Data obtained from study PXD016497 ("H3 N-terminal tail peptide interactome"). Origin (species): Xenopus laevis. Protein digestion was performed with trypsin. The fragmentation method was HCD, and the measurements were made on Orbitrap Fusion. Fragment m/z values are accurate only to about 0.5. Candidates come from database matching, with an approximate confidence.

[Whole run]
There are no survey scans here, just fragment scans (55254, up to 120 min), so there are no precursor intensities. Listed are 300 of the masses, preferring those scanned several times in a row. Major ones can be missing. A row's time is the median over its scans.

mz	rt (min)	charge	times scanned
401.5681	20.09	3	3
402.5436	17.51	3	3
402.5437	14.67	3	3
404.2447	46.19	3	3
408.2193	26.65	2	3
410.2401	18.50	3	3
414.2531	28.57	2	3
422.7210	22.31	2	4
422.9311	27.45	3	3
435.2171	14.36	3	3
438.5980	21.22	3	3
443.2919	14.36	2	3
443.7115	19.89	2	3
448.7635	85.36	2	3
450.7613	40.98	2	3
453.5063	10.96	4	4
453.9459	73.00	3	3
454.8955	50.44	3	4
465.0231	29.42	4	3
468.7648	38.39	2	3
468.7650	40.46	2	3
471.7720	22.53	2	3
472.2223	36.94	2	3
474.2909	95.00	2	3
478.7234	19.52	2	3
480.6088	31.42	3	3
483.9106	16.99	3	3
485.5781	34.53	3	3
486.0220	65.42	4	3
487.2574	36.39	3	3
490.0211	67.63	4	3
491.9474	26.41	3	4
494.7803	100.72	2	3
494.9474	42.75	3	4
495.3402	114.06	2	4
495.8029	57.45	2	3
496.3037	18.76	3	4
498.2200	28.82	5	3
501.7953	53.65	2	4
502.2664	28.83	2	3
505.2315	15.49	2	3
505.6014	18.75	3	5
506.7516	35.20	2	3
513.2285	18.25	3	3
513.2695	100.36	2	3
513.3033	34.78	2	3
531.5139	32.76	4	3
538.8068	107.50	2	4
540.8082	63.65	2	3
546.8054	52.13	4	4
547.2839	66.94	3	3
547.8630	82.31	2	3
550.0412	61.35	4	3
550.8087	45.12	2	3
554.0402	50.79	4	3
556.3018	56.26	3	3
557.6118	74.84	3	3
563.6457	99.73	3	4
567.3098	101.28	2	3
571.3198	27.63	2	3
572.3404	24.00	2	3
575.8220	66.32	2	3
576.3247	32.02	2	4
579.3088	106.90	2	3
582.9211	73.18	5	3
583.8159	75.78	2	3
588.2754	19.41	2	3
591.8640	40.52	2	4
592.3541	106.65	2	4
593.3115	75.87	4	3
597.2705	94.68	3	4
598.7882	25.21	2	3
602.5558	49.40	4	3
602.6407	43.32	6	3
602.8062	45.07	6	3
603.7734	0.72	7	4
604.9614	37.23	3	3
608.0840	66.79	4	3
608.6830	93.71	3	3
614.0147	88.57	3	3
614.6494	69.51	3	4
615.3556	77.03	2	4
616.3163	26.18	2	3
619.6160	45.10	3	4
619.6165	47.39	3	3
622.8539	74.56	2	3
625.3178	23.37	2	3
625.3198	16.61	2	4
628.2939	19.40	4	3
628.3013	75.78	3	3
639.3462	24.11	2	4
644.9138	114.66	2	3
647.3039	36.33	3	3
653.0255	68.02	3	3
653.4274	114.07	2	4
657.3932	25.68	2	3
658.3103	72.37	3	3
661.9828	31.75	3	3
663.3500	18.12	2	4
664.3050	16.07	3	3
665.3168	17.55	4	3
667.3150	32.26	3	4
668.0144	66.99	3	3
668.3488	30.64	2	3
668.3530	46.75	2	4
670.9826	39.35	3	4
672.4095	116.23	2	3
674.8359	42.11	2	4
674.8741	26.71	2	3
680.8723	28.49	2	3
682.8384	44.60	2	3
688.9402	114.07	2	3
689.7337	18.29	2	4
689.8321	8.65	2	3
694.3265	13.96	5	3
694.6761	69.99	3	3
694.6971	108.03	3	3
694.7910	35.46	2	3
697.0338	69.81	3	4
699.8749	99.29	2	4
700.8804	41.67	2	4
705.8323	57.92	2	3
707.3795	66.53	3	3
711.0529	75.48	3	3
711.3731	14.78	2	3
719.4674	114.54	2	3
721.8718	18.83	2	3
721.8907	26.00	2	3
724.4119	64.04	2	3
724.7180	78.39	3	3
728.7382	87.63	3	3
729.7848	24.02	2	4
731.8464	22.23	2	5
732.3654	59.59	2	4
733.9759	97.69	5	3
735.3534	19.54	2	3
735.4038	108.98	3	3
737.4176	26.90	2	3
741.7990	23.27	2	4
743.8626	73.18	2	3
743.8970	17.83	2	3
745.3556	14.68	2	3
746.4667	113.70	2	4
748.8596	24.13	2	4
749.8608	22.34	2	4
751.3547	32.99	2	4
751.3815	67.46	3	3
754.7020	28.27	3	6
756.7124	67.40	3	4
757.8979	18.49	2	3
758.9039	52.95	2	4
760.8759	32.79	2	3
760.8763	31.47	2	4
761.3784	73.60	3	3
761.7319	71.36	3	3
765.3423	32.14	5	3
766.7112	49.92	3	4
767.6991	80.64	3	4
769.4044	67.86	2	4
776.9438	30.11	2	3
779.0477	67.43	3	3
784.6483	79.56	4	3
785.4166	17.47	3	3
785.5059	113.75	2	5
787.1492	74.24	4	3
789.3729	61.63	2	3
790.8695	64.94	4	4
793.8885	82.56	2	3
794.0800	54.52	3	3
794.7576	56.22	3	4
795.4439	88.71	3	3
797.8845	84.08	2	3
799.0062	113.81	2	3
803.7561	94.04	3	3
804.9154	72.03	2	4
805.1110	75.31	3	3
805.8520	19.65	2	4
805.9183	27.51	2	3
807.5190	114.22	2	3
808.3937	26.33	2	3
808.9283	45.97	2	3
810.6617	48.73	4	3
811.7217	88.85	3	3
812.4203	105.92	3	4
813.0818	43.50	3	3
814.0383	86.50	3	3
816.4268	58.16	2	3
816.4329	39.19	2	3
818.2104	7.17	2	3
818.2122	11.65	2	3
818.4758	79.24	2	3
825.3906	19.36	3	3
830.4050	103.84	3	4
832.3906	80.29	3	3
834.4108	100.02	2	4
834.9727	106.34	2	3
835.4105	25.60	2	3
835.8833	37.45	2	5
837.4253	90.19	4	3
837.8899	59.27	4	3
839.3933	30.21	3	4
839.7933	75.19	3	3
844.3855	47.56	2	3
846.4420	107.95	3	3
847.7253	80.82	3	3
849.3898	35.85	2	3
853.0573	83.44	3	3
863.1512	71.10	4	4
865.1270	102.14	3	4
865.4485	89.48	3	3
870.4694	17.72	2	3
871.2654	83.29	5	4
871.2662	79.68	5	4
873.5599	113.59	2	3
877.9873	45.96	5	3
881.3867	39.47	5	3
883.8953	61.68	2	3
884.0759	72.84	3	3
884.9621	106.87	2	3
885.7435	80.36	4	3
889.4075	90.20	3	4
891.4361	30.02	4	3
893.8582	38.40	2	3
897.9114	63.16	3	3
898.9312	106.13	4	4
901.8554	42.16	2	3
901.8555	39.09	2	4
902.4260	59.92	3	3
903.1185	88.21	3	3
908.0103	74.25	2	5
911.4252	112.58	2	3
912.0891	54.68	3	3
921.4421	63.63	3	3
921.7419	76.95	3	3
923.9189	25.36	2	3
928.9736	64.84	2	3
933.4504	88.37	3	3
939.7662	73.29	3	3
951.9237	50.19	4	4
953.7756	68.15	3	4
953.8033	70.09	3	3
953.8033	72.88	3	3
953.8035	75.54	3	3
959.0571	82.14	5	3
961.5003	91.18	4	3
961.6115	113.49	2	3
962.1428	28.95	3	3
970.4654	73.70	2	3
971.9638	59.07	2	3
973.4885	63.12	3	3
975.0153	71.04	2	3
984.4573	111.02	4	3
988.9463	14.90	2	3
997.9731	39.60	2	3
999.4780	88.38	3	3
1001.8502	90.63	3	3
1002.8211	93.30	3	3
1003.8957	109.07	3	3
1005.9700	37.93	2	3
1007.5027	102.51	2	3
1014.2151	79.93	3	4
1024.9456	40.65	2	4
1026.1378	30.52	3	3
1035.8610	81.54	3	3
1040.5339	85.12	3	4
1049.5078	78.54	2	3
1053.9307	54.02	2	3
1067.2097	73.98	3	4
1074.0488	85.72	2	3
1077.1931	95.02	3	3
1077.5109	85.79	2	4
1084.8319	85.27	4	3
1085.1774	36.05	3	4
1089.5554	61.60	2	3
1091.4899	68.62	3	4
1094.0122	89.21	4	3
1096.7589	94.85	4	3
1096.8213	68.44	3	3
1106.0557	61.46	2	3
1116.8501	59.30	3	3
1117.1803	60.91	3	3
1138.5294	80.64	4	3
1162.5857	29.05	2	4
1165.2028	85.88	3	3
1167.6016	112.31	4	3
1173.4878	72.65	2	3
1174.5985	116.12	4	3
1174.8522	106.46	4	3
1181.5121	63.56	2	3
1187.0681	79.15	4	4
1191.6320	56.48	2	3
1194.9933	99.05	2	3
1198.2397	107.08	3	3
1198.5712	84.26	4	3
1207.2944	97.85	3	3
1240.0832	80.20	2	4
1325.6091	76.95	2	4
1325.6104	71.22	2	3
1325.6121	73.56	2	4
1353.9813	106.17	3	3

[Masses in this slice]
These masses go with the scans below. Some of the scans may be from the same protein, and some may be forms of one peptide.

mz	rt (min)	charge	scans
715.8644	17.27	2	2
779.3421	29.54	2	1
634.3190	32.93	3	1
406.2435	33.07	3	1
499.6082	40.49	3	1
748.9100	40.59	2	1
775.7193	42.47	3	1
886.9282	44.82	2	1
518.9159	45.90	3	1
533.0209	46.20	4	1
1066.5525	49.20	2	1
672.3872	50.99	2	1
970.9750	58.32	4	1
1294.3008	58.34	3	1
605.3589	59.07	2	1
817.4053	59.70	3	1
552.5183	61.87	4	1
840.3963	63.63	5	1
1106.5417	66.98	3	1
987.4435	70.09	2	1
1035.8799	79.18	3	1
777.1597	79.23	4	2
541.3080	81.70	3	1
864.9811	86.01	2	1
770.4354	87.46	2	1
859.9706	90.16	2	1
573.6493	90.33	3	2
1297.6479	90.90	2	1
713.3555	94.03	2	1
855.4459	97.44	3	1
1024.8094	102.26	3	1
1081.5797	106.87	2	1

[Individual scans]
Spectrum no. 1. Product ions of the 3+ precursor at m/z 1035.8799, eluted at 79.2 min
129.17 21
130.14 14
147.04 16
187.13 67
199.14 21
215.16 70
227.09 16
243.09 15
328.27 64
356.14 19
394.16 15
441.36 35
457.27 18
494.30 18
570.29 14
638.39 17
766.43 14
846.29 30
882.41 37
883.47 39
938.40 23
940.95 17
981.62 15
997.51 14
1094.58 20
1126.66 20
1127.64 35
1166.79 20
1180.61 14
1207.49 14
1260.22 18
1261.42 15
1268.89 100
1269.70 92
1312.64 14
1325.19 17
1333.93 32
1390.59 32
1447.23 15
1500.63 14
Assignments:
  147.04 y1 +K
  494.30 y4 +TFV
  882.41 y7 +PYK
  997.51 y8 +D
  1126.66 y9 +E
  1127.64 y20^2+
  1268.89 y23^2+ +PGK
  846.29 y23^3+
  215.16 b2 +TI
  328.27 b3 +I
  441.36 b4 +L
  570.29 b5 +E
  981.62 b9
  1094.58 b10 +I
  129.17 y1-18
  187.13 a2
  940.95 b18^2+ or y17-18^2+
Peptide: TIILEPGKEILQGDVGCNVEDPYKTFVK
P(correct): 99%
Protein: Cofilin-1-B (cfl1-b, P45593)

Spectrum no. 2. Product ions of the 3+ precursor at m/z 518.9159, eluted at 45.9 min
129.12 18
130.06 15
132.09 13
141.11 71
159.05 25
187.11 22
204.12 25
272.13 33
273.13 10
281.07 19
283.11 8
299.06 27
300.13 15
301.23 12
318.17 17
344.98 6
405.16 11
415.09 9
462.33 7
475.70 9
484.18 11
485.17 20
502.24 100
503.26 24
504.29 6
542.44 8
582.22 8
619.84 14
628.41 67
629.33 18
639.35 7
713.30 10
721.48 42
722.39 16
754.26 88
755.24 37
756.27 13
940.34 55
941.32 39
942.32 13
Assignments:
  204.12 y2 +GK
  318.17 y3 +N
  405.16 y4 +S
  502.24 y5 +P
  542.44 y9^2+
  628.41 y11^2+ +GD
  721.48 y12^2+ +W
  129.12 y1-18
  187.11 y2-17
  484.18 y5-18
  485.17 y5-17
  283.11 b2-17
  272.13 a2
  159.05 immonium W
  503.26 y5 M+1
Peptide: LWGDRYFDPSNGK
P(correct): 99%
Protein: Elongation factor 2 (eef2.1.L, Q7ZXP8)

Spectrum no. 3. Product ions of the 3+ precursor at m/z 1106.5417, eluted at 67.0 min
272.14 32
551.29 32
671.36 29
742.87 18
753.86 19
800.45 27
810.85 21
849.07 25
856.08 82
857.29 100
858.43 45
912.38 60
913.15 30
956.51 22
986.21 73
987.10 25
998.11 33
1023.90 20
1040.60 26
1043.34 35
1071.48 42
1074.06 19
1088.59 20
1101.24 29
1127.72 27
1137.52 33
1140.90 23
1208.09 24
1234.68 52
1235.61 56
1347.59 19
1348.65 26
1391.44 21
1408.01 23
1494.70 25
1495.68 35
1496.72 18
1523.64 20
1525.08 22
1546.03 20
Assignments:
  272.14 y2 +PR
  671.36 y6
  800.45 y7 +E
  857.29 y8 +G
  956.51 y9 +V
  1071.48 y10 +D
  1234.68 y11 +Y
  1347.59 y12 +I
  1494.70 y13 +F
  1140.90 y21^2+
  1137.52 b10
  856.08 b16^2+
  912.38 b17^2+ +I
  986.21 b18^2+ +F
  1523.64 b28^2+
  551.29 b5-18
  753.86 b14-18^2+
  858.43 y8 M+1
Peptide: WTHSGREIAVGNSEGEIFIYDVGEQTAVPR
P(correct): 90%
Protein: Cytoplasmic dynein 1 intermediate chain 2 (dync1i2.L, A0A1L8EW87)

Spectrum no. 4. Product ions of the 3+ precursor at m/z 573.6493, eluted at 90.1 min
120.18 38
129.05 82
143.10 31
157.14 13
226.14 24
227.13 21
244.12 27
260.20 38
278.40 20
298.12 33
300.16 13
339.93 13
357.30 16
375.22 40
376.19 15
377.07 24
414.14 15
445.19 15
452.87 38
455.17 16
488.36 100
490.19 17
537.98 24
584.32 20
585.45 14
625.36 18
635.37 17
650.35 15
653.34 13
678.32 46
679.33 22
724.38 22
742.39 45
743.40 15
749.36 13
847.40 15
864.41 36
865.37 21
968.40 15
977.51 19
Assignments:
  260.20 y2 +KL
  375.22 y3 +D
  488.36 y4 +L
  635.37 y5 +F
  749.36 y6 +N
  864.41 y7 +D
  977.51 y8 +L
  584.32 b6
  742.39 b8 +SA
  357.30 y3-18
  847.40 y7-17
  653.34 b7-18
  724.38 b8-18
  143.10 a2
  120.18 immonium F
  376.19 y3 M+1
  743.40 b8 M+1
  865.37 y7 M+1
Peptide: GLKEGVSALDNFLDKL
P(correct): 99%
Protein: Elongation factor 2 (eef2.1.L, Q7ZXP8)

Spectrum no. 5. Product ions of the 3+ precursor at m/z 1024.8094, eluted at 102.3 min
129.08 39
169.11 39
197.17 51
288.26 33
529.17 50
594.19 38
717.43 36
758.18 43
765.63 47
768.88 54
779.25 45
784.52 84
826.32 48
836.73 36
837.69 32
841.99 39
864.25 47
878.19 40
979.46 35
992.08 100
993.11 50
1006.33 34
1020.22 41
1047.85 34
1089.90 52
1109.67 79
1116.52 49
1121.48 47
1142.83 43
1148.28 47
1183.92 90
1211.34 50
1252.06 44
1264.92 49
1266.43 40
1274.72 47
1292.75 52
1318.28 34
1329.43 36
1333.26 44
Assignments:
  288.26 y2 +LR
  717.43 y6
  979.46 y8 +YV
  1116.52 y9 +H
  1121.48 y20^2+
  1264.92 y23^2+ +GN(+0.98)D
  1329.43 y24^2+ +E
  992.08 y27^3+ +PAF
  197.17 b2 +VP
  1047.85 b20^2+
  169.11 a2
Peptide: VPAFEGN(+0.98)DGFCLFESSAIAHYVANDELR
P(correct): 60%
Runners-up: VPAFEGNDGFCLFESSAIAHYVANDELR via the M+1 peak (25%); another sequence or form (15%)
Protein: p47 (Q5XH49)

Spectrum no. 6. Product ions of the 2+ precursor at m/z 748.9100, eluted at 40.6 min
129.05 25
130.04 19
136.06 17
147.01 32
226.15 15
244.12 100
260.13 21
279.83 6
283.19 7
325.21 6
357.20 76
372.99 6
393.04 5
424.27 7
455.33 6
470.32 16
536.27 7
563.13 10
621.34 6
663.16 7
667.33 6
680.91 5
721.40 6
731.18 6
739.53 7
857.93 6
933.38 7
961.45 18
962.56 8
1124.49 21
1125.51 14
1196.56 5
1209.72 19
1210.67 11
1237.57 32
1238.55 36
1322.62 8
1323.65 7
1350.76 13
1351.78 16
Assignments:
  147.01 y1 +K
  260.13 y2 +L
  536.27 y4 +YL
  1196.56 y9
  961.45 b8
  1124.49 b9 +Y
  1237.57 b10 +L
  1350.76 b11 +L
  129.05 y1-18
  283.19 b3-18
  1322.62 a11
  136.06 immonium Y
  962.56 b8 M+1
  1125.51 b9 M+1
Peptide: ATQVFREEYLLK
P(correct): 99%
Protein: Nucleoporin 88kDa L homeolog (nup88.L, Q4KLQ6)

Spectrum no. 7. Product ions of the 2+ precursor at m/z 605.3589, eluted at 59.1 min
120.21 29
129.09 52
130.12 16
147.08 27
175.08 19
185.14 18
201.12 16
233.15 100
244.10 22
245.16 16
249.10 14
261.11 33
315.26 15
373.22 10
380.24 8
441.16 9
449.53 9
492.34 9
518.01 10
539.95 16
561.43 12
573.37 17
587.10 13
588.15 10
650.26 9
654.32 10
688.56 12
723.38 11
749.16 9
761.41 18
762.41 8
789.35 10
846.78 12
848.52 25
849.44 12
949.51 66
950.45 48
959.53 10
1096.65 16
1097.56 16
Assignments:
  147.08 y1 +K
  373.22 y3 +LL
  573.37 y5 +SL
  761.41 y7 +ST
  848.52 y8 +S
  949.51 y9 +T
  1096.65 y10 +F
  261.11 b2 +IF
  129.09 y1-18
  539.95 y10-18^2+
  244.10 b2-17
  233.15 a2
  762.41 y7 M+1
  849.44 y8 M+1
Peptide: IFTSSTSLLLK
P(correct): 99%
Protein: Nucleoporin 88kDa L homeolog (nup88.L, Q4KLQ6)

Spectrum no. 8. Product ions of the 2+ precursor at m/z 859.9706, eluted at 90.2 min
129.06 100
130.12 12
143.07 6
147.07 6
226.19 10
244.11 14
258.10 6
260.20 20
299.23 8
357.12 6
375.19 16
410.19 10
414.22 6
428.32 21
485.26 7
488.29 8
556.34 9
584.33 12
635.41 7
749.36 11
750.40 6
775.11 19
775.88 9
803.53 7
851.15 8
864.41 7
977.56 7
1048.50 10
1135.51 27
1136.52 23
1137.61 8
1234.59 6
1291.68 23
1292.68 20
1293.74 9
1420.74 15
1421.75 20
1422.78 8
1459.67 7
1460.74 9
The same neutral mass as scan 4, at another charge and at about the same time. The peaks in common include scan 4's b6, y2, y3, y4, y5, y6, y7 and y8.
Assignments:
  260.20 y2 +KL
  375.19 y3 +D
  488.29 y4 +L
  635.41 y5 +F
  749.36 y6 +N
  864.41 y7 +D
  977.56 y8 +L
  1048.50 y9 +A
  1135.51 y10 +S
  1234.59 y11 +V
  1291.68 y12 +G
  1420.74 y13 +E
  775.11 y14^2+ +K
  299.23 b3 +GLK
  428.32 b4 +E
  485.26 b5 +G
  584.33 b6 +V
  1459.67 b14
  357.12 y3-18
  410.19 b4-18
  143.07 a2
  556.34 a6
  851.15 precursor-18^2+
  750.40 y6 M+1
  1136.52 y10 M+1
  1292.68 y12 M+1
Peptide: GLKEGVSALDNFLDKL
P(correct): 99%
Protein: Elongation factor 2 (eef2.1.L, Q7ZXP8)

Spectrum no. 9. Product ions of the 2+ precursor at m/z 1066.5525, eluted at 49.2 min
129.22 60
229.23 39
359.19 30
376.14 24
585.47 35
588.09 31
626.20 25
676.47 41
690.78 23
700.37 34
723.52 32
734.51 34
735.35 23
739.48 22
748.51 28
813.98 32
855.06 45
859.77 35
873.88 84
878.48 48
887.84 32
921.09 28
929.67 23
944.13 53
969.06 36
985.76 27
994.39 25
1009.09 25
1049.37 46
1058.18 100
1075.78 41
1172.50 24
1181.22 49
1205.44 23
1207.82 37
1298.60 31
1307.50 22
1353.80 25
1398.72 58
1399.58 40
Assignments:
  359.19 y3 +IVK
  734.51 y6 +PMF
  585.47 b10^2+
  1398.72 b13 +AGT
  748.51 b14^2+ +P
  813.98 b15^2+ +M
  944.13 b17^2+ +FI
  1172.50 y11-18
  690.78 b13-18^2+
  739.48 b14-18^2+
  129.22 a1 or y1-18
  1399.58 b13 M+1
Peptide: RGHVFEESQVAGTPMFIVK
P(correct): 90%
Protein: a variant or close relative of Elongation factor 2 (eef2.1.L, Q7ZXP8)

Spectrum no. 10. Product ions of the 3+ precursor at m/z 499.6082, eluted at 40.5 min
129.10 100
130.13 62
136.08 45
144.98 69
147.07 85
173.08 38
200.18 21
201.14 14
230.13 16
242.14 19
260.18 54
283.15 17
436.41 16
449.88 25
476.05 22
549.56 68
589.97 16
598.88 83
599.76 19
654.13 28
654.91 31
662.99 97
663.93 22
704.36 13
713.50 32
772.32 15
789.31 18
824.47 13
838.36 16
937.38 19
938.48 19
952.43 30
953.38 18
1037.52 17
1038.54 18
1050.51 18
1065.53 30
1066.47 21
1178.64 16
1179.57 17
Assignments:
  147.07 y1 +K
  260.18 y2 +L
  549.56 y8^2+
  598.88 y9^2+ +V
  662.99 y10^2+ +Q
  713.50 y11^2+ +T
  173.08 b2 +AT
  129.10 y1-18
  242.14 y2-18
  1178.64 y9-18
  1179.57 y9-17
  589.97 y9-18^2+
  704.36 y11-18^2+
  283.15 b3-18
  144.98 a2
  476.05 y7^2+ or y11^3+
  136.08 immonium Y
Peptide: ATQVFREEYLLK
P(correct): 99%
Protein: Nucleoporin 88kDa L homeolog (nup88.L, Q4KLQ6)

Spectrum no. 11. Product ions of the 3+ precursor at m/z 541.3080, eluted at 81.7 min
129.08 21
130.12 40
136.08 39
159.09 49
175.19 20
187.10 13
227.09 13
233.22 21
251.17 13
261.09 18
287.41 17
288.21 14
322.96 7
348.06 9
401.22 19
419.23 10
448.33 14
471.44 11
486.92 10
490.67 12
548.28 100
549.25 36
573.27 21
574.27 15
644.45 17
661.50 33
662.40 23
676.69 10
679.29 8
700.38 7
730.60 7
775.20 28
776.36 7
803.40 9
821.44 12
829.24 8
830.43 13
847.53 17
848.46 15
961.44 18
Assignments:
  175.19 y1 +R
  401.22 y3 +LL
  548.28 y4 +F
  661.50 y5 +I
  847.53 y6 +W
  448.33 b4
  775.20 b7 +TPE
  961.44 b8 +W
  644.45 y5-17
  136.08 immonium Y
  159.09 immonium W
  776.36 b7 M+1
Peptide: KVGYTPEWIFLLR
P(correct): 99%
Protein: a variant or close relative of Clathrin heavy chain (cltc.S, A0A8J1MF51)

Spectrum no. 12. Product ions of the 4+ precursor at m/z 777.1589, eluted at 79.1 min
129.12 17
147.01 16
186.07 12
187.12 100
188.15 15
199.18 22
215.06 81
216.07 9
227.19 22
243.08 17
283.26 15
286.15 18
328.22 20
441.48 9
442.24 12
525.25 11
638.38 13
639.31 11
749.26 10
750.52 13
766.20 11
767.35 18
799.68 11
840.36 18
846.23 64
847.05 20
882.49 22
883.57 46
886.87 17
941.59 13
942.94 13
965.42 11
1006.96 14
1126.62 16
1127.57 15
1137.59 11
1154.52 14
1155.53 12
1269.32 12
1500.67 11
The same neutral mass as scan 1, at another charge and at about the same time. The peaks in common include that scan's b2, b3, b4, y1, y7, y9 and y23^3+.
Assignments:
  147.01 y1 +K
  882.49 y7
  1126.62 y9 +ED
  750.52 y13^2+
  799.68 y14^2+ +V
  1006.96 y18^2+
  846.23 y23^3+
  215.06 b2 +TI
  328.22 b3 +I
  441.48 b4 +L
  129.12 y1-18
  767.35 y6-18
  187.12 a2
Peptide: TIILEPGKEILQGDVGCNVEDPYKTFVK
P(correct): 90%
Protein: Cofilin-1-B (cfl1-b, P45593)

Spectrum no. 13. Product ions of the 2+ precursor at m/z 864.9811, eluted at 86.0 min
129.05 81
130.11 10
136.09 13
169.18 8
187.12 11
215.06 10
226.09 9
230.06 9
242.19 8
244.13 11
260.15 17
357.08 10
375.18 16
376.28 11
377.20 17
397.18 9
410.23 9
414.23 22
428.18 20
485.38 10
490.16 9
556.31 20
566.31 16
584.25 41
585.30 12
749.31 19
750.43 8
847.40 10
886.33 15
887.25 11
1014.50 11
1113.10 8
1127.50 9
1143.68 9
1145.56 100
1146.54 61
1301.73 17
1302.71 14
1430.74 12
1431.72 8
Assignments:
  260.15 y2 +KL
  375.18 y3 +D
  749.31 y6 +NFL
  1145.56 y10
  1301.73 y12 +GV
  1430.74 y13 +E
  428.18 b4
  485.38 b5 +G
  584.25 b6 +V
  242.19 y2-18
  357.08 y3-18
  1127.50 y10-18
  410.23 b4-18
  566.31 b6-18
  556.31 a6
  847.40 y7-17 or b9-18
  585.30 b6 M+1
  750.43 y6 M+1
  1146.54 y10 M+1
  1302.71 y12 M+1
  1431.72 y13 M+1
Peptide: GLKEGVPALDNFLDKL
P(correct): 99%
Protein: a variant or close relative of Elongation factor 2 (eef2.1.L, Q7ZXP8)

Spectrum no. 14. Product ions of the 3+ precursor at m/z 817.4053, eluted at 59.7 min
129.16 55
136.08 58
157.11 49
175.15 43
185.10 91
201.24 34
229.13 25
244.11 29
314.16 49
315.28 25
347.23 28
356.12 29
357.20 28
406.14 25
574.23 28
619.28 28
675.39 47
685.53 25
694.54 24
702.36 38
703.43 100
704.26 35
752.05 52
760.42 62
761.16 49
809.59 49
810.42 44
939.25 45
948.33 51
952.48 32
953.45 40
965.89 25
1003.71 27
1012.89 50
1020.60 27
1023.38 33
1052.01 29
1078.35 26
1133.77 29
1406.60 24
Assignments:
  175.15 y1 +R
  347.23 y3 +GD
  574.23 y5 +QV
  702.36 y6 +Q
  952.48 y8 +HI
  1023.38 y9 +A
  703.43 y13^2+
  760.42 y14^2+ +N
  948.33 y17^2+ +EFV
  1012.89 y18^2+ +E
  1133.77 y20^2+ +EL
  185.10 b2 +LA
  314.16 b3 +E
  685.53 b6 +LEE
  939.25 b17^2+
  694.54 y13-18^2+
  157.11 a2 or y1-18
  809.59 b15-18^2+ or y15^2+
Peptide: LAELEEFVNGPNNAHIQQVGDR
P(correct): 99%
Protein: Clathrin heavy chain (cltc.S, A0A8J1MF51)

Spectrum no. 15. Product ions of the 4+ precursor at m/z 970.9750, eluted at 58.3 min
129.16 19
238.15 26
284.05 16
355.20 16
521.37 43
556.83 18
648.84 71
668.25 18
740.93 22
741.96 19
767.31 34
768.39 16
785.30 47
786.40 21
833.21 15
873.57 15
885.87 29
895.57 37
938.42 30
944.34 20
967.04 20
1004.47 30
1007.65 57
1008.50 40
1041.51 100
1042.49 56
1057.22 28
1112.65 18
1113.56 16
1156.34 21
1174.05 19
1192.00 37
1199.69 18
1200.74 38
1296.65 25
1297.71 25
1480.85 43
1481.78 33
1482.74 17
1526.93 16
Assignments:
  873.57 y9
  1041.51 y11 +PA
  521.37 y11^2+
  1112.65 y12 +A
  556.83 y12^2+
  1199.69 y13 +S
  1296.65 y14 +P
  648.84 y14^2+
  1480.85 y16 +PS
  740.93 y16^2+
  284.05 b3 +PGE
  355.20 b4 +A
  785.30 b8
  895.57 b17^2+
  1007.65 b19^2+ +PQ
  1057.22 b20^2+ +V
  1200.74 b23^2+ +ESA
  129.16 y1-18
  668.25 b7-18
  767.31 b8-18
  1192.00 b23-18^2+
  944.34 y10 or b18^2+
  768.39 b8-18 M+1
  786.40 b8 M+1
  1042.49 y11 M+1
  1113.56 y12 M+1
  1481.78 y16 M+1
Peptide: PGEATETVPAAEQELHQ(+0.98)PQVESAPSPSAPAEGAVVAEAK
P(correct): 30%
Runners-up: PGEATETVPAAEQ(+0.98)ELHQPQVESAPSPSAPAEGAVVAEAK (30%); PGEATETVPAAEQELHQPQVESAPSPSAPAEGAVVAEAK via the M+1 peak (15%); PGEATETVPAAEQELHQPQ(+0.98)VESAPSPSAPAEGAVVAEAK (5%); another sequence or form (20%)
Protein: Nascent polypeptide-associated complex subunit alpha isoform X1 (naca.S, A0A8J1MBE5), if the peptide is right

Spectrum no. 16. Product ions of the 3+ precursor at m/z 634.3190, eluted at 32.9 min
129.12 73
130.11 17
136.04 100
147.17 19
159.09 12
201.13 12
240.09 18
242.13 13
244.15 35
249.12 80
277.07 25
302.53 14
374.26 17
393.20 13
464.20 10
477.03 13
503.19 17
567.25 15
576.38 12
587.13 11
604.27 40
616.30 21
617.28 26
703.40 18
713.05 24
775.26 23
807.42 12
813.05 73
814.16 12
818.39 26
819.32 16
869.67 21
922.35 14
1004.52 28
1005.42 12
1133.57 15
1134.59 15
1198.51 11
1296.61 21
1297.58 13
Assignments:
  147.17 y1 +K
  374.26 y3 +AR
  503.19 y4 +E
  604.27 y5 +T
  703.40 y6 +V
  818.39 y7 +D
  1004.52 y8 +W
  1133.57 y9 +E
  567.25 y9^2+
  1296.61 y10 +Y
  713.05 y11^2+ +K
  813.05 y13^2+ +AE
  869.67 y14^2+ +L
  277.07 b2 +YL
  1198.51 b9
  129.12 y1-18
  249.12 a2
  136.04 immonium Y
  159.09 immonium W
  819.32 y7 M+1
  1005.42 y8 M+1
Peptide: YLAEKYEWDVTEARK
P(correct): 99%
Protein: Elongation factor 2 (eef2.1.L, Q7ZXP8)

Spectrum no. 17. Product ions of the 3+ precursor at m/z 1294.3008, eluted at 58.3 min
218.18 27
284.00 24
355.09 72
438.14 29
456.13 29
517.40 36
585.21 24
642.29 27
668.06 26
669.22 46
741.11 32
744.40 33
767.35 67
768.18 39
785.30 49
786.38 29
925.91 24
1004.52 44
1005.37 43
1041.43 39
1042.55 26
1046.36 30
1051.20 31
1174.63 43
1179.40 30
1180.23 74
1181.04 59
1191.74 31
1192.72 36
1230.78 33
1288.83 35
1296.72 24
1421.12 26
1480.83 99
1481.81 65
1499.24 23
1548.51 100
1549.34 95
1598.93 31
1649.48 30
Assignments:
  218.18 y2 +AK
  517.40 y5 +VAE
  744.40 y8 +GAV
  1041.43 y11 +PAE
  1296.72 y14 +PSA
  1480.83 y16 +PS
  741.11 y16^2+
  1046.36 y22^2+
  1179.40 y24^2+ +HQ
  1548.51 y31^2+
  284.00 b3 +PGE
  355.09 b4 +A
  456.13 b5 +T
  585.21 b6 +E
  785.30 b8 +TV
  438.14 b5-18
  668.06 b7-18
  767.35 b8-18
  1191.74 b23-18^2+
  768.18 b8-18 M+1
  786.38 b8 M+1
  1042.55 y11 M+1
  1481.81 y16 M+1
Peptide: PGEATETVPAAEQELHQPQVESAPSPSAPAEGAVVAEAK via the M+1 peak
P(correct): 85%
Runners-up: another sequence or form (15%)
Protein: Nascent polypeptide-associated complex subunit alpha isoform X1 (naca.S, A0A8J1MBE5)

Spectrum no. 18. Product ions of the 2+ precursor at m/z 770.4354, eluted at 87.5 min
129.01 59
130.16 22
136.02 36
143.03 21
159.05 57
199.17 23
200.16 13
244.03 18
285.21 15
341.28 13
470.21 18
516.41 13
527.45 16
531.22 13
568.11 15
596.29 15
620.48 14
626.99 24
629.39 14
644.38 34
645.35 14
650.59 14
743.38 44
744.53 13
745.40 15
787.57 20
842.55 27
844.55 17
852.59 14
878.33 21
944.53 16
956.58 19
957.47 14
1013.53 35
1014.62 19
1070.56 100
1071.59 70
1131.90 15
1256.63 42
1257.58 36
Assignments:
  531.22 y4
  644.38 y5 +L
  743.38 y6 +V
  842.55 y7 +V
  956.58 y8 +N
  1013.53 y9 +G
  1070.56 y10 +G
  1256.63 y11 +W
  470.21 b4
  143.03 a2
  159.05 immonium W
  645.35 y5 M+1
  744.53 y6 M+1
  957.47 y8 M+1
  1014.62 y9 M+1
  1071.59 y10 M+1
  1257.58 y11 M+1
Peptide: LGIWGGNVVLENLR
P(correct): 99%
Protein: Vacuolar protein sorting-associated protein 13C isoform X1 (vps13c.L, A0A8J1MMF3)

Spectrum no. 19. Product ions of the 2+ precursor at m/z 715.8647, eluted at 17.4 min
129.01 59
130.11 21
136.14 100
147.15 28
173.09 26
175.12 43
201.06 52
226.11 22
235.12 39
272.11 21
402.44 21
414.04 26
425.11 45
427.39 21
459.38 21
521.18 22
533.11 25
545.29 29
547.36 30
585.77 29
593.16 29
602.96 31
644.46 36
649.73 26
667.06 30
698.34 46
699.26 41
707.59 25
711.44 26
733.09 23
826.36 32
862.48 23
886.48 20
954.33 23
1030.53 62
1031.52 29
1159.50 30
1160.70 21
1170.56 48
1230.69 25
Assignments:
  175.12 y1 +R
  644.46 y5
  1030.53 y9
  1159.50 y10 +E
  1230.69 y11 +A
  201.06 b2 +SL
  272.11 b3 +A
  173.09 a2
  545.29 y4 or b6
  886.48 y7 or b9
  1031.52 y9 M+1
  1160.70 y10 M+1
Peptide: SLAESGNQVQEIR
P(correct): 99%
Protein: Pkp3-prov protein (pkp3.L, Q6DF93)

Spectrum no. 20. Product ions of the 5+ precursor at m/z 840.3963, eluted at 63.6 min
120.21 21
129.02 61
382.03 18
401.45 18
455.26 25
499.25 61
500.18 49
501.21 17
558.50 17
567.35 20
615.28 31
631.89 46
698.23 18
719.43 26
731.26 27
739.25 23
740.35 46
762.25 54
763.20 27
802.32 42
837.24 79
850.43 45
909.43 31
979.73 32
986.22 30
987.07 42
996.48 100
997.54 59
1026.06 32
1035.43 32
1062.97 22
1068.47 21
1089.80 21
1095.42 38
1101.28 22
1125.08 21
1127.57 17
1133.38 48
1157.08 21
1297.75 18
Assignments:
  615.28 y5
  762.25 y6 +F
  382.03 y6^2+
  909.43 y7 +F
  455.26 y7^2+
  1095.42 y9 +VS
  979.73 y24^3+
  731.26 b6
  802.32 b7 +A
  401.45 b7^2+
  1133.38 b10 +PPH
  567.35 b10^2+
  631.89 b11^2+ +E
  739.25 b13^2+ +LT
  986.22 b25^3+
  1035.43 b26^3+ +F
  1068.47 y26^3+ or b27^3+
  120.21 immonium F
  763.20 y6 M+1
Peptide: KEENTEAPPHELTEEEKQQILHSEEFVSFFDHSTR
P(correct): 90%
Protein: Cytoplasmic dynein 1 intermediate chain 2 (dync1i2.L, A0A1L8EW87)

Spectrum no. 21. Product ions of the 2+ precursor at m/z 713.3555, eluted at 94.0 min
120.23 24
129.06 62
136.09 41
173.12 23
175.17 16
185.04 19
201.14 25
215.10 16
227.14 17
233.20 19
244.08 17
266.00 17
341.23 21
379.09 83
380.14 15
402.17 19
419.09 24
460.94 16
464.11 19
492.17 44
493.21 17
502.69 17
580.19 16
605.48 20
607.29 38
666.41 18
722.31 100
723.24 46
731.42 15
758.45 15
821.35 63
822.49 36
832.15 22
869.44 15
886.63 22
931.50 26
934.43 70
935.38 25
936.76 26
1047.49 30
Assignments:
  175.17 y1 +R
  419.09 y3 +PF
  607.29 y5 +ST
  722.31 y6 +D
  821.35 y7 +V
  934.43 y8 +L
  1047.49 y9 +L
  266.00 b2 +NC(+47.98)
  379.09 b3 +I
  492.17 b4 +L
  464.11 a4
  402.17 y3-17 or y7-18^2+
  380.14 b3 M+1
  493.21 b4 M+1
  723.24 y6 M+1
  822.49 y7 M+1
  935.38 y8 M+1
Peptide: NC(+47.98)ILLVDSTPFR
P(correct): 85%
Runners-up: another sequence or form (15%)
Protein: Small ribosomal subunit protein eS8 (rps8, Q7SYU0)

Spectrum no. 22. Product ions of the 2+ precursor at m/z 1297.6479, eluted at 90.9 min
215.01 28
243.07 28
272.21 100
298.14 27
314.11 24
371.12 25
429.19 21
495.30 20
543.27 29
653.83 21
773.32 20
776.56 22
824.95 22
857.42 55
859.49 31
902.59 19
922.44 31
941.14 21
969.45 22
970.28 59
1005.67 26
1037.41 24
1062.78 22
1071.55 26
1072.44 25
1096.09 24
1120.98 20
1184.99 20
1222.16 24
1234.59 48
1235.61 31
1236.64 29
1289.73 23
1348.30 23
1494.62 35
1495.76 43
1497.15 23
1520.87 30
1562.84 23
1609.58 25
Assignments:
  272.21 y2 +PR
  371.12 y3 +V
  543.27 y5 +TA
  857.42 y8 +GEQ
  1071.55 y10 +DV
  1234.59 y11 +Y
  1494.62 y13 +FI
  1005.67 y18^2+
  1062.78 y19^2+ +N
  243.07 b2 +EI
  314.11 b3 +A
  969.45 b10-17
  215.01 a2
  1235.61 y11 M+1
Peptide: EIAVGNSEGEIFIYDVGEQTAVPR via the M+1 peak
P(correct): 90%
Protein: Cytoplasmic dynein 1 intermediate chain 2 (dync1i2.L, A0A1L8EW87)

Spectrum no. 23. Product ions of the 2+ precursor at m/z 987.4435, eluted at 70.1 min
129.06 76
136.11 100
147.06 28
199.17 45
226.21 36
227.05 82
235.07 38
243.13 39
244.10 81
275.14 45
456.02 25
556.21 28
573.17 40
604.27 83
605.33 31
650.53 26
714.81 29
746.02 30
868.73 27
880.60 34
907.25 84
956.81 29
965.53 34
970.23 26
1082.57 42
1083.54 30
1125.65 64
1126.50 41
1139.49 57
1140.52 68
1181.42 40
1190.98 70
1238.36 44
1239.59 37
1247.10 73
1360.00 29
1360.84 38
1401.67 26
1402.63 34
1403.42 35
Assignments:
  147.06 y1 +K
  604.27 y5
  880.60 y7 +FE
  1082.57 y9 +SD
  1139.49 y10 +G
  1238.36 y11 +V
  1401.67 y12 +Y
  244.10 b2 +NE
  573.17 b5 +TEV
  129.06 y1-18
  227.05 b2-17
  456.02 b4-18
  556.21 b5-17
  136.11 immonium Y
  605.33 y5 M+1
  1083.54 y9 M+1
Peptide: NETEVYVGSDFEPWSSK
P(correct): 99%
Protein: VPS35 endosomal protein-sorting factor-like (XELAEV_18047536mg, A0A974BUY3)

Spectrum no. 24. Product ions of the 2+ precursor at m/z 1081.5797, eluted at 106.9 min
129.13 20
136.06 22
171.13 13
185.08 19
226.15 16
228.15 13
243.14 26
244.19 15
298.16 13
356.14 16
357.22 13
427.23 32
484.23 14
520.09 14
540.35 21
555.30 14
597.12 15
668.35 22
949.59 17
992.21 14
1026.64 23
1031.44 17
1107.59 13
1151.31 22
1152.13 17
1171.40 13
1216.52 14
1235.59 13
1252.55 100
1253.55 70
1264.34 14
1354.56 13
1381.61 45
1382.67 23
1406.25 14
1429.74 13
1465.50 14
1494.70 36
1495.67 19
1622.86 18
Assignments:
  1026.64 y8
  1252.55 y10 +PE
  1381.61 y11 +E
  1494.70 y12 +L
  1622.86 y13 +Q
  185.08 b2 +AL
  298.16 b3 +L
  427.23 b4 +E
  540.35 b5 +L
  668.35 b6 +Q
  1235.59 y10-17
  136.06 immonium Y
  1253.55 y10 M+1
  1382.67 y11 M+1
  1495.67 y12 M+1
Peptide: ALLELQLEPEALYQTFQR
P(correct): 90%
Protein: Elongation factor 2 (eef2.1.L, Q7ZXP8)

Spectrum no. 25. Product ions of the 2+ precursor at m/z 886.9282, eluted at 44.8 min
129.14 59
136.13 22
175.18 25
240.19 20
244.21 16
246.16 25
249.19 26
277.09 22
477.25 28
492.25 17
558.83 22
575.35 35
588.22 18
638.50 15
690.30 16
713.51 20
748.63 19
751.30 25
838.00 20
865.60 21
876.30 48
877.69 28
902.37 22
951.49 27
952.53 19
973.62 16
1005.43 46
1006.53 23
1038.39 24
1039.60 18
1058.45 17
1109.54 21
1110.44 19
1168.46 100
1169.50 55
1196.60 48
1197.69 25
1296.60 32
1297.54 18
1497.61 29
Against scan 16, the neutral mass is about 128.09 Da lighter. The peaks in common include that scan's b2. Shifted by that mass: scan 16's y3 to 246.16 (y2 here), y6 to 575.35 (y5 here), y7 to 690.30 (y6 here), y8 to 876.30 (y7 here), y9 to 1005.43 (y8 here).
Assignments:
  175.18 y1 +R
  246.16 y2 +A
  575.35 y5 +VTE
  690.30 y6 +D
  876.30 y7 +W
  1005.43 y8 +E
  1168.46 y9 +Y
  1296.60 y10 +K
  713.51 y11^2+ +E
  277.09 b2 +YL
  477.25 b4 +AE
  588.22 b5-17
  751.30 b6-17
  249.19 a2
  877.69 precursor-18^2+
  1006.53 y8 M+1
  1169.50 y9 M+1
Peptide: YLAEKYEWDVTEAR
P(correct): 99%
Protein: Elongation factor 2 (eef2.1.L, Q7ZXP8)

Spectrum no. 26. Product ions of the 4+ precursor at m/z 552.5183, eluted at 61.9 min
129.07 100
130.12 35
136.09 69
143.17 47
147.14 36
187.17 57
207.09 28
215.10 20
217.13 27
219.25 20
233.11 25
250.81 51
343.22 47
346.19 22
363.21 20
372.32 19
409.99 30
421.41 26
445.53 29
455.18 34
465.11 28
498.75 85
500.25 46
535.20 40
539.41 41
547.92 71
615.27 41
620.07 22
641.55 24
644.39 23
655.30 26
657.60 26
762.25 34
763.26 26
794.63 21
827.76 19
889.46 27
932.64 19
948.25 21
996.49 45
Assignments:
  363.21 y3 +STR
  500.25 y4 +H
  250.81 y4^2+
  615.27 y5 +D
  762.25 y6 +F
  996.49 y8 +SF
  498.75 y8^2+
  794.63 y13^2+
  346.19 y3-17
Peptide: QQILHSEEFVSFFDHSTR
P(correct): 99%
Protein: Cytoplasmic dynein 1 intermediate chain 2 (dync1i2.L, A0A1L8EW87)

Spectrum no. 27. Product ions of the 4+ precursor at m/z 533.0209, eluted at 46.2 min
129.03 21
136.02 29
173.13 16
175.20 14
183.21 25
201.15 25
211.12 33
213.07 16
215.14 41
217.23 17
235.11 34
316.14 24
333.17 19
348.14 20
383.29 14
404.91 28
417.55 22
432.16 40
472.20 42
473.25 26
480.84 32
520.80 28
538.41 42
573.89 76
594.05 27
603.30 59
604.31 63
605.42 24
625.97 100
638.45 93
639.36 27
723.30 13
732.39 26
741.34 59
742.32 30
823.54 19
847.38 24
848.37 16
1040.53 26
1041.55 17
Assignments:
  175.20 y1 +R
  333.17 y3 +SA
  432.16 y4 +V
  604.31 y6 +GD
  732.39 y7 +K
  847.38 y8 +D
  480.84 y9^2+ +I
  538.41 y10^2+ +D
  638.45 y12^2+ +AE
  472.20 b4
  741.34 b7 +PDG
  316.14 y3-17
  211.12 b2-17
  723.30 y14^2+ or b7-18
  605.42 y6 M+1
  742.32 b7 M+1
  848.37 y8 M+1
Peptide: ARPFPDGLAEDIDKGDVSAR
P(correct): 99%
Protein: Elongation factor 2 (eef2.1.L, Q7ZXP8)

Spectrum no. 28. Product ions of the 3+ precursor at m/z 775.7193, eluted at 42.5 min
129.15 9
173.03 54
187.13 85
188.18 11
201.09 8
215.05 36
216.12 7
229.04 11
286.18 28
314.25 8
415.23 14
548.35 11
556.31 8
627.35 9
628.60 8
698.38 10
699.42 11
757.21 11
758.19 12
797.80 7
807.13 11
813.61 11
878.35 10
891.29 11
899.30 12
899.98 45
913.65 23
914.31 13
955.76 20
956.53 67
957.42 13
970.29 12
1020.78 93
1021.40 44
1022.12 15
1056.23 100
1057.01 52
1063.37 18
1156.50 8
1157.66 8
Assignments:
  173.03 y2 +PG
  556.31 y5 +NRI
  627.35 y6 +A
  314.25 y6^2+
  698.38 y7 +A
  956.53 y9 +EE
  1156.50 y11 +AE
  807.13 y15^2+
  899.30 y17^2+ +NA
  1056.23 y20^2+ +AEI
  215.05 b2 +TL
  415.23 b4 +AE
  797.80 y15-18^2+
  187.13 a2
  286.18 y3 or b3
  1020.78 y19^2+ or b19^2+
  957.42 y9 M+1
Peptide: TLAEINANRADAEEEAANRIPG
P(correct): 99%
Protein: Cytoplasmic dynein 1 intermediate chain 2 (dync1i2.L, A0A1L8EW87)

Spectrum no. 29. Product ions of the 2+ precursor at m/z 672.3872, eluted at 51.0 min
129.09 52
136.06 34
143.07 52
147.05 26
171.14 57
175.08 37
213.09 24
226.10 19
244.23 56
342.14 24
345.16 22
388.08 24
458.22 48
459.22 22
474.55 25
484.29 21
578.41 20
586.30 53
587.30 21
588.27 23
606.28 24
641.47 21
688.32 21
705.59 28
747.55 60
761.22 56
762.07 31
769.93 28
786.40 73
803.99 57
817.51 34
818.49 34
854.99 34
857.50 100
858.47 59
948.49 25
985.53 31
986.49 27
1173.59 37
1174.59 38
Assignments:
  175.08 y1 +R
  458.22 y4 +GLL
  586.30 y6 +GA
  786.40 y8 +LS
  857.50 y9 +A
  985.53 y10 +Q
  1173.59 y12 +ST
  171.14 b2 +AV
  484.29 y10-18^2+
  578.41 y12-18^2+
  342.14 b4-17
  143.07 a2
  858.47 y9 M+1
Peptide: AVSTQALSGAGLLR
P(correct): 99%
Protein: a variant or close relative of Sorting nexin-1 (snx1.L, Q6NRS4)

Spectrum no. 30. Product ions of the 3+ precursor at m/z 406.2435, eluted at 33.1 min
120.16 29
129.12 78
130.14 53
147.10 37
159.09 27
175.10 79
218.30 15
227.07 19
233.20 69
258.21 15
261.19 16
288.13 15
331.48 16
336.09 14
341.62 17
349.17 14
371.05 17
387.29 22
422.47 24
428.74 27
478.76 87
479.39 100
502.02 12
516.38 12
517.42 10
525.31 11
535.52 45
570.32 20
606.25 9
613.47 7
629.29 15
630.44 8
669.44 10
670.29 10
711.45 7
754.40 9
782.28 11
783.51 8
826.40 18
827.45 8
Assignments:
  175.10 y1 +R
  288.13 y2 +I
  387.29 y3 +V
  516.38 y4 +E
  422.47 y7^2+ +GRN
  478.76 y8^2+ +I
  535.52 y9^2+ +I
  261.19 b2 +FI
  613.47 y5-17
  233.20 a2
  120.16 immonium F
Peptide: FIIGRNEVIR
P(correct): 99%
Protein: peptidylprolyl isomerase (fkbp1a.S, Q6AZF2)

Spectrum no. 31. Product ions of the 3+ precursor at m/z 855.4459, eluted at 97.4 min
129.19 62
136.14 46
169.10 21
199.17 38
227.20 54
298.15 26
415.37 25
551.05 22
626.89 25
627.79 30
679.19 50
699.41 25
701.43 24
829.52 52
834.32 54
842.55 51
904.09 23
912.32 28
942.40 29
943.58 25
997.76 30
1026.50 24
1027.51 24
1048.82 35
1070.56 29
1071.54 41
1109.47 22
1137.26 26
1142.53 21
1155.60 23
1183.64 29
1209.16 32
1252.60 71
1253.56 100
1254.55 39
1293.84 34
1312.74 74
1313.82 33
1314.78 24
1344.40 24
Against scan 24, the neutral mass is about 402.17 Da heavier. The peaks in common include that scan's y8 and y10. Moved by the same mass: that scan's b4 to 829.52 (b7 here), b5 to 942.40 (b8 here), b6 to 1070.56 (b9 here).
Assignments:
  551.05 y4
  679.19 y5 +Q
  842.55 y6 +Y
  1026.50 y8 +AL
  1155.60 y9 +E
  1252.60 y10 +P
  626.89 y10^2+
  829.52 b7
  415.37 b7^2+
  942.40 b8 +L
  1070.56 b9 +Q
  1183.64 b10 +L
  1312.74 b11 +E
  136.14 immonium Y
  1313.82 b11 M+1
Peptide: MDRALLELQLEPEALYQTFQR
P(correct): 99%
Protein: Elongation factor 2 (eef2.1.L, Q7ZXP8)

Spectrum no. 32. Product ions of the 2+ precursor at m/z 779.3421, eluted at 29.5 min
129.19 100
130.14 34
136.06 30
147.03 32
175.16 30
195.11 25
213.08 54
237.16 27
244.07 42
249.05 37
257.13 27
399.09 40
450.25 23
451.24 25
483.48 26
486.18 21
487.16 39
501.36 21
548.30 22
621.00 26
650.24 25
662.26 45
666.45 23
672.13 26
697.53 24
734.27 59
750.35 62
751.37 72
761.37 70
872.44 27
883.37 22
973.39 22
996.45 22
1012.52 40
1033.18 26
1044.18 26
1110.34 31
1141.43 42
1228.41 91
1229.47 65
Assignments:
  147.03 y1 +K
  450.25 y4 +CLS
  883.37 y8
  1012.52 y9 +E
  1141.43 y10 +E
  1228.41 y11 +S
  129.19 y1-18
  213.08 b2-18
  399.09 b4-18 or y7^2+
  1229.47 y11 M+1
Peptide: ETVSEESSQMCLSK
P(correct): 99%
Protein: Elongation factor 2 (eef2.1.L, Q7ZXP8)

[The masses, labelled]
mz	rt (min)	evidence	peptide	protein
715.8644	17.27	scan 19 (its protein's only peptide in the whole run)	SLAESGNQVQEIR	pkp3.L (rests on one peptide)
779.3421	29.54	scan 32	ETVSEESSQMCLSK	eef2.1.L
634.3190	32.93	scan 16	YLAEKYEWDVTEARK	eef2.1.L
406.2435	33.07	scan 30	FIIGRNEVIR	fkbp1a.S
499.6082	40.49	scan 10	ATQVFREEYLLK	nup88.L
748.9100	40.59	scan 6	ATQVFREEYLLK	nup88.L
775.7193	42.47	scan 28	TLAEINANRADAEEEAANRIPG	dync1i2.L
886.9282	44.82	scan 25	YLAEKYEWDVTEAR	eef2.1.L
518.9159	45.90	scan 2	LWGDRYFDPSNGK	eef2.1.L
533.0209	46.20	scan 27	ARPFPDGLAEDIDKGDVSAR	eef2.1.L
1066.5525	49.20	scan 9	RGHVFEESQVAGTPMFIVK	a variant or close relative of eef2.1.L
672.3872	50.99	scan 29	AVSTQALSGAGLLR	a variant or close relative of snx1.L
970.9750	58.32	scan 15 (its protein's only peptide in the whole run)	PGEATETVPAAEQELHQ(+0.98)PQVESAPSPSAPAEGAVVAEAK (only a guess)	naca.S, if the peptide is right (rests on one peptide)
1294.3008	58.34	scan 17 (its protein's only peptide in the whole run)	PGEATETVPAAEQELHQPQVESAPSPSAPAEGAVVAEAK via the M+1 peak	naca.S (rests on one peptide)
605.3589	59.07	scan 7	IFTSSTSLLLK	nup88.L
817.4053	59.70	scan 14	LAELEEFVNGPNNAHIQQVGDR	cltc.S
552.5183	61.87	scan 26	QQILHSEEFVSFFDHSTR	dync1i2.L
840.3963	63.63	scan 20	KEENTEAPPHELTEEEKQQILHSEEFVSFFDHSTR	dync1i2.L
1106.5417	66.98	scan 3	WTHSGREIAVGNSEGEIFIYDVGEQTAVPR	dync1i2.L
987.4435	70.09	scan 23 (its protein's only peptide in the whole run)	NETEVYVGSDFEPWSSK	VPS35 endosomal protein-sorting factor-like (A0A974BUY3) (rests on one peptide)
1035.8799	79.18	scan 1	TIILEPGKEILQGDVGCNVEDPYKTFVK	cfl1-b
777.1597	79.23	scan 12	TIILEPGKEILQGDVGCNVEDPYKTFVK	cfl1-b
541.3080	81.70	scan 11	KVGYTPEWIFLLR	a variant or close relative of cltc.S
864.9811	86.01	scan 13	GLKEGVPALDNFLDKL	a variant or close relative of eef2.1.L
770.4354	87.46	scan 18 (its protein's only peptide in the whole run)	LGIWGGNVVLENLR	vps13c.L (rests on one peptide)
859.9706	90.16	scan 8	GLKEGVSALDNFLDKL	eef2.1.L
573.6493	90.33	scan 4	GLKEGVSALDNFLDKL	eef2.1.L
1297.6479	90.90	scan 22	EIAVGNSEGEIFIYDVGEQTAVPR via the M+1 peak	dync1i2.L
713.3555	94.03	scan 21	NC(+47.98)ILLVDSTPFR	rps8
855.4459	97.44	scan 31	MDRALLELQLEPEALYQTFQR	eef2.1.L
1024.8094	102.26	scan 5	VPAFEGN(+0.98)DGFCLFESSAIAHYVANDELR (uncertain)	p47 (Q5XH49)
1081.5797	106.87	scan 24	ALLELQLEPEALYQTFQR	eef2.1.L

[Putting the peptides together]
- Scans 2, 4, 8, 9, 13, 16, 24, 25, 27, 31 and 32: 10 peptides of Elongation factor 2 (eef2.1.L, Q7ZXP8) or of its close relatives.
- Scans 3, 20, 22, 26 and 28: 5 peptides of Cytoplasmic dynein 1 intermediate chain 2 (dync1i2.L, A0A1L8EW87). These scans cover residues 214-248, 595-624 and 634-655 of its 655 residues.
- Scans 6, 7 and 10: 2 peptides of Nucleoporin 88kDa L homeolog (nup88.L, Q4KLQ6). These scans cover residues 151-161 and 555-566 of its 728 residues.
- Scans 11 and 14: 2 peptides of Clathrin heavy chain (cltc.S, A0A8J1MF51) or of its close relatives.